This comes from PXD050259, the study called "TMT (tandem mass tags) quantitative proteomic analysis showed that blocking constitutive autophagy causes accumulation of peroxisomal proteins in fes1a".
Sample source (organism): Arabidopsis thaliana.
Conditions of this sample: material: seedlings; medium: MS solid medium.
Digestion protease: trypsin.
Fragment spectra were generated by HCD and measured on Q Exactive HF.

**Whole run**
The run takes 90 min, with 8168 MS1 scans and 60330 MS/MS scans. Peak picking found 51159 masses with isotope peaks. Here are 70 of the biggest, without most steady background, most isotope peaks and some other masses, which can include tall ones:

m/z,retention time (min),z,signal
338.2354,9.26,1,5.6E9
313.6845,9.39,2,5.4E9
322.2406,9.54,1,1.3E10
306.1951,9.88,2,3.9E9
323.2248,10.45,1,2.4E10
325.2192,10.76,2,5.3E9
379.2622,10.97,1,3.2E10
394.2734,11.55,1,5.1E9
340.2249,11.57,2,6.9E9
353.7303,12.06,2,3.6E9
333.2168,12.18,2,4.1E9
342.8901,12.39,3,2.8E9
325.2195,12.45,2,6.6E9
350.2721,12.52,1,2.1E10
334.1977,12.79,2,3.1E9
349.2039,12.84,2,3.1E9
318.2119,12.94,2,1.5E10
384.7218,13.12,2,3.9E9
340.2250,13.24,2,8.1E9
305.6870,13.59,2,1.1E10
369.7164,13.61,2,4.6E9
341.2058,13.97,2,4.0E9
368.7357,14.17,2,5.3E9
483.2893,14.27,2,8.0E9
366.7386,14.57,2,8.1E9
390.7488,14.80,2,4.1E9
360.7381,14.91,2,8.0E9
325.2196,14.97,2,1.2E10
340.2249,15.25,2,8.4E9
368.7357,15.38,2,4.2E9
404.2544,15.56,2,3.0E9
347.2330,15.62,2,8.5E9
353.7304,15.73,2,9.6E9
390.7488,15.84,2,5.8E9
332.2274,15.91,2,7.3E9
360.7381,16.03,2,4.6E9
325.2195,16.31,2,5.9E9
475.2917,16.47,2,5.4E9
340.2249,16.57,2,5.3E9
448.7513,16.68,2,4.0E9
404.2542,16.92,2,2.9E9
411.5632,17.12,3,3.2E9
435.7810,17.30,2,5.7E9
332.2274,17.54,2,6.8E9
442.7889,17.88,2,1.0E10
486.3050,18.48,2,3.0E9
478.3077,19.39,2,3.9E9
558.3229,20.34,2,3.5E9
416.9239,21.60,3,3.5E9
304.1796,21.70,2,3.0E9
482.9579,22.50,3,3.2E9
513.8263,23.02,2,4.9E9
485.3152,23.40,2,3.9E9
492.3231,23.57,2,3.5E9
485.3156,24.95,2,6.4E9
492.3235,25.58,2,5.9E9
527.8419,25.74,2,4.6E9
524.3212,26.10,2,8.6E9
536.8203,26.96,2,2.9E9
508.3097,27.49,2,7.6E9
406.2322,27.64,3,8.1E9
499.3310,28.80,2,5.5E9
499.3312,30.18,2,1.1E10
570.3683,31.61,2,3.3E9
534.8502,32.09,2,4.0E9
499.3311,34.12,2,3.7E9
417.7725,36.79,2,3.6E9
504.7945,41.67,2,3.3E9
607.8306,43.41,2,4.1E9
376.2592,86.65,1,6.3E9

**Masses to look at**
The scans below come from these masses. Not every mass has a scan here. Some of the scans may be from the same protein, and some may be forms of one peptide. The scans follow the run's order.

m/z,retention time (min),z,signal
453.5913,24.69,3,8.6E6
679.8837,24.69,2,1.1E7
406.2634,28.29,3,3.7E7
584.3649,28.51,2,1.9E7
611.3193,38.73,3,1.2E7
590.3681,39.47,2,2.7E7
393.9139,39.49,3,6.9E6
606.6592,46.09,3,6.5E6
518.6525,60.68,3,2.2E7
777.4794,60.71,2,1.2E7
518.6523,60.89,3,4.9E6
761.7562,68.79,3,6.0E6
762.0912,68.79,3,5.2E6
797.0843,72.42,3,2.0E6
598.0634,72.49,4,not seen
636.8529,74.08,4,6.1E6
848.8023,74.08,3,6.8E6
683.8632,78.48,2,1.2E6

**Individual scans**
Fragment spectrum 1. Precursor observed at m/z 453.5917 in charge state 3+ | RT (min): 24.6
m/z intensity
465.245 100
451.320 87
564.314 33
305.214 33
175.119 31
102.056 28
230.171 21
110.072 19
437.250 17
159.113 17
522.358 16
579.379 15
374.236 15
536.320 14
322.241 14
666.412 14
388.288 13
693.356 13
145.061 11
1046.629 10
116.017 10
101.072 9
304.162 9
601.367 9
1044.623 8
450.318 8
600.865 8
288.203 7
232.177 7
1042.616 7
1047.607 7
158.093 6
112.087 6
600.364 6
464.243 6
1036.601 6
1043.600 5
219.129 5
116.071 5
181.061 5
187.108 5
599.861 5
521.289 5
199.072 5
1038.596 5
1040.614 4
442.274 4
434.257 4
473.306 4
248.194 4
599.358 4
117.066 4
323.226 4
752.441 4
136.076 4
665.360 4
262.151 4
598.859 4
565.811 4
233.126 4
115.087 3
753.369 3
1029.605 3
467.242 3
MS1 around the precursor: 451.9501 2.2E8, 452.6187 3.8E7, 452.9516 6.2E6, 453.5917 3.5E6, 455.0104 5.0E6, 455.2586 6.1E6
Proposed sequence: (+304.21)-C(+57.02)VESGAK(+304.21)
ID confidence: confident, 99%
From: T-complex protein 1 subunit eta (CCT7, Q9SF16)
Labelled peaks:
102.056: E immonium
117.066: int(SG-CO)
145.061: int(SG)
305.214: tag ion
437.250: a1+
451.320: y1+
465.245: b1+
522.358: y2+
536.320: a2+
564.314: b2+
579.379: y3+
665.360: a3+
666.412: y4+
693.356: b3+

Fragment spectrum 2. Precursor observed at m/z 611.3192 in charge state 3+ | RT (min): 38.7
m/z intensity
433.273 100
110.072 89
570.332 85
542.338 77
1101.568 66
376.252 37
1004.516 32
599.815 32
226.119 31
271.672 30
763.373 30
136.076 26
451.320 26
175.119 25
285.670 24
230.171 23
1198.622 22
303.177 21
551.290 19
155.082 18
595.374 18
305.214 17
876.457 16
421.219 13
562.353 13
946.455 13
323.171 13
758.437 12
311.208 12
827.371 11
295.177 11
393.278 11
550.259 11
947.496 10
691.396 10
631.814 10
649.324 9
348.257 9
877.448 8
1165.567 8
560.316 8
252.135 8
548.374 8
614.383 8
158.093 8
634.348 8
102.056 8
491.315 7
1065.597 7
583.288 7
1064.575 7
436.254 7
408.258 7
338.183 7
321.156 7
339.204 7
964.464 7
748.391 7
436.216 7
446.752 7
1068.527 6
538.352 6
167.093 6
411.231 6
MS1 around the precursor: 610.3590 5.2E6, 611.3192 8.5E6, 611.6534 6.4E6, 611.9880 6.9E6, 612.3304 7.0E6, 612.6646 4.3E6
Proposed sequence: (+304.21)-AGHPPGAINVEM(+15.99)YR
ID confidence: confident, 99%
From: Rhodanese-like domain-containing protein 14, chloroplastic (At4g27700, Q94A65)
Labelled peaks:
102.056: E immonium
110.072: H immonium
136.076: Y immonium
155.082: int(PG)
158.093: y1-NH3+
175.119: y1+
226.119: int(PGA)
252.135: int(PPG)
285.670: b3++
305.214: tag ion
321.156: y2-NH3+
323.171: int(PPGA)
338.183: y2+
339.204: int(PGAI)
348.257: a1+
376.252: b1+
411.231: b6++
421.219: y3-CH4SO+
433.273: b2+
436.254: int(PPGAI)
446.752: b7++
542.338: a3+
550.259: y4-CH4SO+
551.290: y10-CH4SO++
560.316: b9++
570.332: b3+
583.288: y10++
599.815: y11-CH4SO++
631.814: y11++
763.373: y6-CH4SO+
827.371: y6+
876.457: y7-CH4SO+
947.496: y8-CH4SO+
1004.516: y9-CH4SO+
1101.568: y10-CH4SO+
1165.567: y10+
1198.622: y11-CH4SO+

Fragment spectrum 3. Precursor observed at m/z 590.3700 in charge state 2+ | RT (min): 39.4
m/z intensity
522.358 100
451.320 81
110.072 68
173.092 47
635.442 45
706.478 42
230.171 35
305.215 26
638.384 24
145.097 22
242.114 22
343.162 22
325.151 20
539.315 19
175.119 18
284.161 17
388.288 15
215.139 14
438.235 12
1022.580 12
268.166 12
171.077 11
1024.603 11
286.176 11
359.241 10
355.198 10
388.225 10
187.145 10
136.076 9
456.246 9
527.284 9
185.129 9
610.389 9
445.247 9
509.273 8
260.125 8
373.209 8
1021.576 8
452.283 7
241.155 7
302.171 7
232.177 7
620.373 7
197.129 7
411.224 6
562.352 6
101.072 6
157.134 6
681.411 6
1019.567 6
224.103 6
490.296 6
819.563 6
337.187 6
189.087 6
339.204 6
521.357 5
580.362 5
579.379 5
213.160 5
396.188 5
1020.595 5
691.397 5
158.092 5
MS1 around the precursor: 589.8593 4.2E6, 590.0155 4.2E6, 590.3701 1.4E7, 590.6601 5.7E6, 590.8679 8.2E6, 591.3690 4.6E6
Proposed sequence: TASTLAIAK(+304.21)
ID confidence: confident, 99%
From: T-complex protein 1 subunit eta (CCT7, Q9SF16)
Labelled peaks:
145.097: a2+
157.134: int(LA-CO)
171.077: int(ST-H2O)
173.092: b2+
185.129: int(LA)
187.145: int(TL-CO)
189.087: int(ST)
197.129: int(TL-H2O)
215.139: int(TL)
242.114: b3-H2O+
260.125: b3+
268.166: int(TLA-H2O)
284.161: int(STL-H2O)
286.176: int(TLA)
302.171: int(STL)
305.215: tag ion
343.162: b4-H2O+
373.209: int(ASTL)
451.320: y1+
456.246: b5-H2O+
522.358: y2+
527.284: b6-H2O+
635.442: y3+
706.478: y4+
819.563: y5+

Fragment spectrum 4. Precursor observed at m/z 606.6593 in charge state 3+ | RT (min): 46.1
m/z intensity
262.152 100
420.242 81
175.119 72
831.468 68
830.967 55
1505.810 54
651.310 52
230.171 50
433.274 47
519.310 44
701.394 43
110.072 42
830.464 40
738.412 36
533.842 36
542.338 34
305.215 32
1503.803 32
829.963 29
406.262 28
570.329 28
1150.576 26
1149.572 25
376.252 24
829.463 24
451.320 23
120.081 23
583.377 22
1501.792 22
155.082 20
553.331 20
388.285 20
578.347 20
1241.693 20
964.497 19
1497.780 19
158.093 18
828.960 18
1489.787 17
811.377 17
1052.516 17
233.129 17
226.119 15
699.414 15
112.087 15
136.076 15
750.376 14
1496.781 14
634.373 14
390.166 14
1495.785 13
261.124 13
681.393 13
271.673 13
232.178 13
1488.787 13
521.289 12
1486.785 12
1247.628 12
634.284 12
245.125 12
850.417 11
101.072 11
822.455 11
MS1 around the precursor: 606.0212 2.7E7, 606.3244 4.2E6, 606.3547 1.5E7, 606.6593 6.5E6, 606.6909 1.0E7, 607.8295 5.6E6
Proposed sequence: (+304.21)-AGHPPGAINVEMYR picked at isotope +2
ID confidence: confident, 99%
From: Rhodanese-like domain-containing protein 14, chloroplastic (At4g27700, Q94A65)
Labelled peaks:
110.072: H immonium
112.087: R-NH3 immonium
136.076: Y immonium
158.093: y1-NH3+
175.119: y1+
305.215: tag ion
376.252: b1+
433.274: b2+
542.338: a3+
570.329: b3+
811.377: y6+
1052.516: y9+
1149.572: y10+
1150.576: y10+ isotope

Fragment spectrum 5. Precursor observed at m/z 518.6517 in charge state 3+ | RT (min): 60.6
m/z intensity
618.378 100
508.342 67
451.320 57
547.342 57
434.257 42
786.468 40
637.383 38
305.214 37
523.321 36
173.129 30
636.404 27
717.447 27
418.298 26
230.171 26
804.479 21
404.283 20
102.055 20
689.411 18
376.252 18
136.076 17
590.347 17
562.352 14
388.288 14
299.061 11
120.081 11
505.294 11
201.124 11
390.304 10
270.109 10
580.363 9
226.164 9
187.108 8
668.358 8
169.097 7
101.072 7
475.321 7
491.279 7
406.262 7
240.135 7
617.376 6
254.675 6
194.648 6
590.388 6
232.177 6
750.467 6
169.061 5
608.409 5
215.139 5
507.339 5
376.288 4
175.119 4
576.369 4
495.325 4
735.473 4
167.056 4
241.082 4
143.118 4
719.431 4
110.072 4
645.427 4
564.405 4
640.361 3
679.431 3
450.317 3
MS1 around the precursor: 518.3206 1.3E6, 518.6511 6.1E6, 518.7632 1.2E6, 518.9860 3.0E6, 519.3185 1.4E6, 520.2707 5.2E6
Proposed sequence: (+304.21)-ELAVSIEGK(+304.21)
ID confidence: confident, 99%
From: T-complex protein 1 subunit eta (CCT7, Q9SF16)
Labelled peaks:
102.055: E immonium
169.097: int(VS-H2O)
173.129: int(SI-CO)
187.108: int(VS)
201.124: int(SI)
226.164: y1++
254.675: y2++
305.214: tag ion
406.262: a1+
434.257: b1+
451.320: y1+
508.342: y2+
547.342: b2+
590.388: a3+
618.378: b3+
637.383: y3+
717.447: b4+
750.467: y4+
786.468: b5-H2O+
804.479: b5+

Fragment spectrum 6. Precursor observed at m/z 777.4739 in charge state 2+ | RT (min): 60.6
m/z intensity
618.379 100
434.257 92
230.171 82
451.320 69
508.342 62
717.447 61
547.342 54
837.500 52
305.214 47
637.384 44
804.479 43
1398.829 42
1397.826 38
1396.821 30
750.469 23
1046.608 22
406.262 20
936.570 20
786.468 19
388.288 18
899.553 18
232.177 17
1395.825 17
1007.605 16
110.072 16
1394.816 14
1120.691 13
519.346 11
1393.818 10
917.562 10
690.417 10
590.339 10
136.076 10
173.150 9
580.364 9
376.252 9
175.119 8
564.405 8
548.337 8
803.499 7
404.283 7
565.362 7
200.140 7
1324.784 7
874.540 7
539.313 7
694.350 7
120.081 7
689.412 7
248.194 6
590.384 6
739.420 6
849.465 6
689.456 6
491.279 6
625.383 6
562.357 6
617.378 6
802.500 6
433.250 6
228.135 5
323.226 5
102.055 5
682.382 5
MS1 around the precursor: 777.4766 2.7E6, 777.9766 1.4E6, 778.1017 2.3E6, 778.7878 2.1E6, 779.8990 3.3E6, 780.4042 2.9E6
The same neutral mass as scan 5, at another charge and at about the same time. The peaks in common include that scan's b2+, b3+, b4+, b5+, y1+, y2+, y3+ and y4+.
Proposed sequence: (+304.21)-ELAVSIEGK(+304.21)
ID confidence: confident, 99%
From: T-complex protein 1 subunit eta (CCT7, Q9SF16)
Labelled peaks:
102.055: E immonium
305.214: tag ion
406.262: a1+
434.257: b1+
451.320: y1+
508.342: y2+
519.346: a2+
547.342: b2+
590.384: a3+
618.379: b3+
637.384: y3+
689.456: a4+
717.447: b4+
750.469: y4+
786.468: b5-H2O+
804.479: b5+
837.500: y5+
899.553: b6-H2O+
917.562: b6+
936.570: y6+
1007.605: y7+
1046.608: b7+
1120.691: y8+

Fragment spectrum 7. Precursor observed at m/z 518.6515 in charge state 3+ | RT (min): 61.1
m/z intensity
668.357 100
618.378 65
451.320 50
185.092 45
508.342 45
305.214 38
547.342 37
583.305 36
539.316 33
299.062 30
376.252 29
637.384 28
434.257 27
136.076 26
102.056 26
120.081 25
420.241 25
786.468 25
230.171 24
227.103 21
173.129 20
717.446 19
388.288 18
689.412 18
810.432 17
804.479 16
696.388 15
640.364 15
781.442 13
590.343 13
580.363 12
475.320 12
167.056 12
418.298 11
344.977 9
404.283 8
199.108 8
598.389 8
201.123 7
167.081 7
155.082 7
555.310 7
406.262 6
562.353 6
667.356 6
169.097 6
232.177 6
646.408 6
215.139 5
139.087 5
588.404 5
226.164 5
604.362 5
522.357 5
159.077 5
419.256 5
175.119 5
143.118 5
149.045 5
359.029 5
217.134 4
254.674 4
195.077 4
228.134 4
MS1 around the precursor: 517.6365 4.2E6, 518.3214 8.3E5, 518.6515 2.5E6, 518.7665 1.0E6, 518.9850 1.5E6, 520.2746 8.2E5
The same neutral mass as scan 6, at another charge. Recurring here: scan 6's b1+, b2+, b3+, b4+, b5+, y1+, y2+ and y3+.
Proposed sequence: (+304.21)-ELAVSIEGK(+304.21)
ID confidence: confident, 99%
From: T-complex protein 1 subunit eta (CCT7, Q9SF16)
Labelled peaks:
102.056: E immonium
226.164: y1++
254.674: y2++
305.214: tag ion
406.262: a1+
419.256: y5++
434.257: b1+
451.320: y1+
508.342: y2+
547.342: b2+
618.378: b3+
637.384: y3+
717.446: b4+
786.468: b5-H2O+
804.479: b5+

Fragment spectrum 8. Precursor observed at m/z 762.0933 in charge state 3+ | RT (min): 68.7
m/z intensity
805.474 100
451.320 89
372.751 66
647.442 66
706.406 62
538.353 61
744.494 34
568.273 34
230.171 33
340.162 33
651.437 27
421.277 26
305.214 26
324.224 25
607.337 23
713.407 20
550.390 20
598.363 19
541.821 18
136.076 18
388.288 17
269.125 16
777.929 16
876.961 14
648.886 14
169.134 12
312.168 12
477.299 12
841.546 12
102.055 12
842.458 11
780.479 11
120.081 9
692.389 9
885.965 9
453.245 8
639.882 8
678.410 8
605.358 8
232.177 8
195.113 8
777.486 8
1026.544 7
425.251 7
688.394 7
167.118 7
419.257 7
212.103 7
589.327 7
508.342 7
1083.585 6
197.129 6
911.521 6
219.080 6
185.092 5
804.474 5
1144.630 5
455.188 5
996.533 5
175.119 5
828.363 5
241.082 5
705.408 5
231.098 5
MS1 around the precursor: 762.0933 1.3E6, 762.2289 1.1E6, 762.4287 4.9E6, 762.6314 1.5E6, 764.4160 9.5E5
Proposed sequence: (+304.21)-NSTVVPGGGAIDMEISK(+304.21) picked at isotope +1
ID confidence: confident, 99%
From: T-complex protein 1 subunit eta (CCT7, Q9SF16)
Labelled peaks:
102.055: E immonium
212.103: int(PGG)
269.125: int(PGGG)
305.214: tag ion
340.162: int(PGGGA)
419.257: b1+
451.320: y1+
453.245: int(PGGGAI)
538.353: y2+
589.327: b3-H2O+
607.337: b3+
651.437: y3+
678.410: a4+
688.394: b4-H2O+
706.406: b4+
780.479: y4+
805.474: b5+
911.521: y5+
1026.544: y6+
1144.630: b10+

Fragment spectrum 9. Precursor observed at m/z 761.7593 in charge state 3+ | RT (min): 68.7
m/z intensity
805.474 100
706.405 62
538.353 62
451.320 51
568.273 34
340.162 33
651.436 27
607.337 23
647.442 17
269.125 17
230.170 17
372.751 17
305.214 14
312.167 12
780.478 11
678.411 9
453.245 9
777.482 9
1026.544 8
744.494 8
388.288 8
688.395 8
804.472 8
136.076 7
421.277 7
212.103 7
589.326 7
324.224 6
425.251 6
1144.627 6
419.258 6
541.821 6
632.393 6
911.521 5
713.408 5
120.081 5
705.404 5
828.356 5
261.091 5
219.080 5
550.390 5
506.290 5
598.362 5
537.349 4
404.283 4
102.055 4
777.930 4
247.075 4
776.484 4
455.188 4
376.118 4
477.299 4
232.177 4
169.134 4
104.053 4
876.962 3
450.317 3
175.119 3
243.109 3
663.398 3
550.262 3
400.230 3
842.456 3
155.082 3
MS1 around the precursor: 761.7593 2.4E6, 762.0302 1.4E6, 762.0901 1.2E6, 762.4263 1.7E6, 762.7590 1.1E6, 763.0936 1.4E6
Proposed sequence: (+304.21)-NSTVVPGGGAIDMEISK(+304.21)
ID confidence: confident, 99%
From: T-complex protein 1 subunit eta (CCT7, Q9SF16)
Labelled peaks:
102.055: E immonium
104.053: M immonium
155.082: int(PG)
212.103: int(PGG)
219.080: int(DM-CO)
243.109: int(GGGA)
247.075: int(DM)
261.091: int(ME)
269.125: int(PGGG)
305.214: tag ion
340.162: int(PGGGA)
376.118: int(DME)
419.258: b1+
451.320: y1+
453.245: int(PGGGAI)
506.290: b2+
538.353: y2+
589.326: b3-H2O+
607.337: b3+
651.436: y3+
678.411: a4+
688.395: b4-H2O+
706.405: b4+
777.482: a5+
780.478: y4+
805.474: b5+
911.521: y5+
1026.544: y6+
1144.627: b10+

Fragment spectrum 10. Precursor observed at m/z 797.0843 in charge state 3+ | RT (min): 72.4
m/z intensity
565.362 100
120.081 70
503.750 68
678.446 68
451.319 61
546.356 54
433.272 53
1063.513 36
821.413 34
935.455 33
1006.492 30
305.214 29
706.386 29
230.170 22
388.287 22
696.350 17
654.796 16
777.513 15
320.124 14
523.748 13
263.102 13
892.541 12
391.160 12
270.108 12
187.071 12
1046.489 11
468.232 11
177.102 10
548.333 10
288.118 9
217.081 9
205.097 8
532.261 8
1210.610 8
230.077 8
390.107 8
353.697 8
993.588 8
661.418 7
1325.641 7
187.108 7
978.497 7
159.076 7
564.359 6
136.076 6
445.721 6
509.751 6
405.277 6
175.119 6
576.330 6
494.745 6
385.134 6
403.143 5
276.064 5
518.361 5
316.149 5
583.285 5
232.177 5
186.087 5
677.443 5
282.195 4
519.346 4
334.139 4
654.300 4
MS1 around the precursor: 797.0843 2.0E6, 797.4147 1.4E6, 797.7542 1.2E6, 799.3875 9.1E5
Proposed sequence: (+304.21)-QLC(+57.02)DNAGFDATDVLNK(+304.21)
ID confidence: confident, 99%
From: T-complex protein 1 subunit eta (CCT7, Q9SF16)
Labelled peaks:
120.081: F immonium
159.076: int(DA-CO)
177.102: int(GF-CO)
186.087: int(NA)
187.071: int(DA)
205.097: int(GF)
217.081: int(TD)
230.077: int(DN)
263.102: int(FD)
270.108: int(DAT-H2O)
276.064: int(C(+57.02)D)
288.118: int(DAT)
305.214: tag ion
316.149: int(TDV)
320.124: int(GFD)
334.139: int(FDA)
390.107: int(C(+57.02)DN)
391.160: int(AGFD)
403.143: int(DATD)
405.277: a1+
433.272: b1+
451.319: y1+
518.361: a2+
546.356: b2+
548.333: y2-NH3+
565.362: y2+
661.418: y3-NH3+
678.446: y3+
706.386: b3+
777.513: y4+
821.413: b4+
892.541: y5+
935.455: b5+
978.497: a6+
993.588: y6+
1006.492: b6+
1046.489: b7-NH3+
1063.513: b7+

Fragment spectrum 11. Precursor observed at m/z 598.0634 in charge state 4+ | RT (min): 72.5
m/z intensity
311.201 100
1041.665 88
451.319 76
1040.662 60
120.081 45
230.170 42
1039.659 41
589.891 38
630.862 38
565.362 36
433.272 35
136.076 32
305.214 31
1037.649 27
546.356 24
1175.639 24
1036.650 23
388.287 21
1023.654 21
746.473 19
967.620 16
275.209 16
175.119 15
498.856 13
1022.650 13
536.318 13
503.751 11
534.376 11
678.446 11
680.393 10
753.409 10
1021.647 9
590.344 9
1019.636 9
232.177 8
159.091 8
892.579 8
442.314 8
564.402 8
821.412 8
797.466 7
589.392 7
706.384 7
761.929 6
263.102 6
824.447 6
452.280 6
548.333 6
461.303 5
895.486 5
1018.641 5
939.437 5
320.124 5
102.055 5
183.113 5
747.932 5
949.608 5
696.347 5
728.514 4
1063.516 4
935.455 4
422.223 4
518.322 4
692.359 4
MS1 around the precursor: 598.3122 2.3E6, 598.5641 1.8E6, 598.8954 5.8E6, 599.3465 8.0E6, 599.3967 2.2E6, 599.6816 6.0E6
The same neutral mass as scan 10, at another charge and at about the same time. Shared peaks include that scan's b2+, b3+, b4+, b5+, b7+, y1+, y2+ and y3+.
Proposed sequence: (+304.21)-QLC(+57.02)DNAGFDATDVLNK(+304.21)
ID confidence: confident, 99%
From: T-complex protein 1 subunit eta (CCT7, Q9SF16)
Labelled peaks:
120.081: F immonium
305.214: tag ion
320.124: int(GFD)
433.272: b1+
451.319: y1+
546.356: b2+
548.333: y2-NH3+
565.362: y2+
678.446: y3+
706.384: b3+
821.412: b4+
935.455: b5+
1063.516: b7+

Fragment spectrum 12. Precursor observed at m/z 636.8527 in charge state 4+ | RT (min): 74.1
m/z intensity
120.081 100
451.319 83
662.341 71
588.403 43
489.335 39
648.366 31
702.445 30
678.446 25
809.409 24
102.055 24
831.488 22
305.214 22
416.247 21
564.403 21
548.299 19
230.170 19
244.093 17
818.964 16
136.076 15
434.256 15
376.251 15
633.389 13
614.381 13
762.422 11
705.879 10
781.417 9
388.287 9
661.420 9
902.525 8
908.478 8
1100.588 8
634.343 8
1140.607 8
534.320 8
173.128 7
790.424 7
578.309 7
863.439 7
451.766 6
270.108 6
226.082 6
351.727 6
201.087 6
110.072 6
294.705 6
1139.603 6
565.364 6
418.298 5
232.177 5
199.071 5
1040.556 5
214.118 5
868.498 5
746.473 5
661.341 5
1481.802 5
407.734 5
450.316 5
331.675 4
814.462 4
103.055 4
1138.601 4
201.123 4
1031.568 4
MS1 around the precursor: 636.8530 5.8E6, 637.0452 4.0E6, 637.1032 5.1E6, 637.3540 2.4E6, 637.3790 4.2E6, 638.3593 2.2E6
Proposed sequence: (+304.21)-ENNFVILDVRPEAEYK(+304.21)
ID confidence: confident, 99%
From: Rhodanese-like domain-containing protein 14, chloroplastic (At4g27700, Q94A65)
Labelled peaks:
102.055: E immonium
120.081: F immonium
136.076: Y immonium
201.087: int(EA)
305.214: tag ion
407.734: y4++
434.256: b1+
451.319: y1+
548.299: b2+
614.381: y2+
634.343: a3+
648.366: y8++
662.341: b3+
705.879: y9++
762.422: y10++
781.417: a4+
809.409: b4+
814.462: y4+
818.964: y11++
868.498: y12++
908.478: b5+
1040.556: y6+
Likely also present: (+304.21)-AIVNEAESLNLK(+304.21) (3+), giving b2+ 489.335, y2+ 564.403, b3+ 588.403, y3+ 678.446, b4+ 702.445, b5+ 831.488, b6+ 902.525, b7+ 1031.568

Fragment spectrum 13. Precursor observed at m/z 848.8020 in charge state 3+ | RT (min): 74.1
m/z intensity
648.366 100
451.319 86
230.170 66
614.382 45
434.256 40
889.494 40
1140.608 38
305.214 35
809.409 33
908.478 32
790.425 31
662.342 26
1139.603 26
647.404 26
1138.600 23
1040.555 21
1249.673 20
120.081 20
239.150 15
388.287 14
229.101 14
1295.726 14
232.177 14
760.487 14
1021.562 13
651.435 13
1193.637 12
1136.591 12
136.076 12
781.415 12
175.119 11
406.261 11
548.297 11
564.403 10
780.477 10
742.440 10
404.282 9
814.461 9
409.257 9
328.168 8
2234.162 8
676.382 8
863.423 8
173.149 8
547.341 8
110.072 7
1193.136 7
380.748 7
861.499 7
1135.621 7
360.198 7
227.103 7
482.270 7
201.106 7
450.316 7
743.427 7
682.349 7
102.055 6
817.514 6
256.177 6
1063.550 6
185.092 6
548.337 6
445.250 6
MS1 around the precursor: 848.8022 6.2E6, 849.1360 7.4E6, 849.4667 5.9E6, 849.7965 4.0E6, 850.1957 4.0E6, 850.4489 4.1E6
The same neutral mass as scan 12, at another charge and at about the same time. Shared peaks include that scan's b3+, b4+, b5+, y1+, y2+, y4+, y6+ and y8++.
Proposed sequence: (+304.21)-ENNFVILDVRPEAEYK(+304.21)
ID confidence: confident, 99%
From: Rhodanese-like domain-containing protein 14, chloroplastic (At4g27700, Q94A65)
Labelled peaks:
102.055: E immonium
120.081: F immonium
136.076: Y immonium
227.103: int(PE)
256.177: int(VR)
305.214: tag ion
406.261: a1+
434.256: b1+
451.319: y1+
482.270: int(VRPE)
548.297: b2+
614.382: y2+
648.366: y8++
662.342: b3+
743.427: y3+
781.415: a4+
809.409: b4+
814.461: y4+
908.478: b5+
1021.562: b6+
1040.555: y6+
1249.673: b8+
1295.726: y8+

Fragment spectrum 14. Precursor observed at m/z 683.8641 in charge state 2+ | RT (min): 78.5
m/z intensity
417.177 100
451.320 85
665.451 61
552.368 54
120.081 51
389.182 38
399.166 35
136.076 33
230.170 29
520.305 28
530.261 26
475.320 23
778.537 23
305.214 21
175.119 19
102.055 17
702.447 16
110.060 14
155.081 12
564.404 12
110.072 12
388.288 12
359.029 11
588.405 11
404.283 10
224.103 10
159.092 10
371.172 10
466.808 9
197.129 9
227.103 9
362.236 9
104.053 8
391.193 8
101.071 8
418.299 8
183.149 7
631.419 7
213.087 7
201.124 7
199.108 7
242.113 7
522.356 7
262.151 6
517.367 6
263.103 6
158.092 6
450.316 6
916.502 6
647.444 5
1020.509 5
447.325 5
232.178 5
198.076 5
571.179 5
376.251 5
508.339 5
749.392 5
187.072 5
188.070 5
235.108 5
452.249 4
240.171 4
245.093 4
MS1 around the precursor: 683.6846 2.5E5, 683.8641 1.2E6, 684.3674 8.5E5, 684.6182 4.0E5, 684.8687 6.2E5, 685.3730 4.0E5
Proposed sequence: unassigned

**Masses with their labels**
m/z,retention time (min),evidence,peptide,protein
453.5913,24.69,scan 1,(+304.21)-C(+57.02)VESGAK(+304.21),CCT7
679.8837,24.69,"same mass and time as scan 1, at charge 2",(+304.21)-C(+57.02)VESGAK(+304.21),CCT7
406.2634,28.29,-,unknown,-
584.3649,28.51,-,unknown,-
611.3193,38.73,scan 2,(+304.21)-AGHPPGAINVEM(+15.99)YR,At4g27700
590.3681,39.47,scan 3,TASTLAIAK(+304.21),CCT7
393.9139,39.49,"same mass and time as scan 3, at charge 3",TASTLAIAK(+304.21),CCT7
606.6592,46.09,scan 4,(+304.21)-AGHPPGAINVEMYR picked at isotope +2,At4g27700
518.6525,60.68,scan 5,(+304.21)-ELAVSIEGK(+304.21),CCT7
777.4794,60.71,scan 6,(+304.21)-ELAVSIEGK(+304.21),CCT7
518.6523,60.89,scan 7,(+304.21)-ELAVSIEGK(+304.21),CCT7
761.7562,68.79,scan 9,(+304.21)-NSTVVPGGGAIDMEISK(+304.21),CCT7
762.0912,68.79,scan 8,(+304.21)-NSTVVPGGGAIDMEISK(+304.21) picked at isotope +1,CCT7
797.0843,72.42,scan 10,(+304.21)-QLC(+57.02)DNAGFDATDVLNK(+304.21),CCT7
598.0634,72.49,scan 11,(+304.21)-QLC(+57.02)DNAGFDATDVLNK(+304.21),CCT7
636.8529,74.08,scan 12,(+304.21)-ENNFVILDVRPEAEYK(+304.21),At4g27700
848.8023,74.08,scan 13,(+304.21)-ENNFVILDVRPEAEYK(+304.21),At4g27700
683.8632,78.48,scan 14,unknown,-

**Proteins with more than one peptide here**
- Scans 1, 3, 5, 6, 7, 8, 9, 10 and 11: 5 peptides of T-complex protein 1 subunit eta (CCT7, Q9SF16). These scans cover residues 130-138, 141-149, 284-290, 405-421 and 451-466 of its 557 residues.
- Scans 2, 4, 12 and 13: 2 peptides of Rhodanese-like domain-containing protein 14, chloroplastic (At4g27700, Q94A65). These scans cover residues 88-117 of its 224 residues.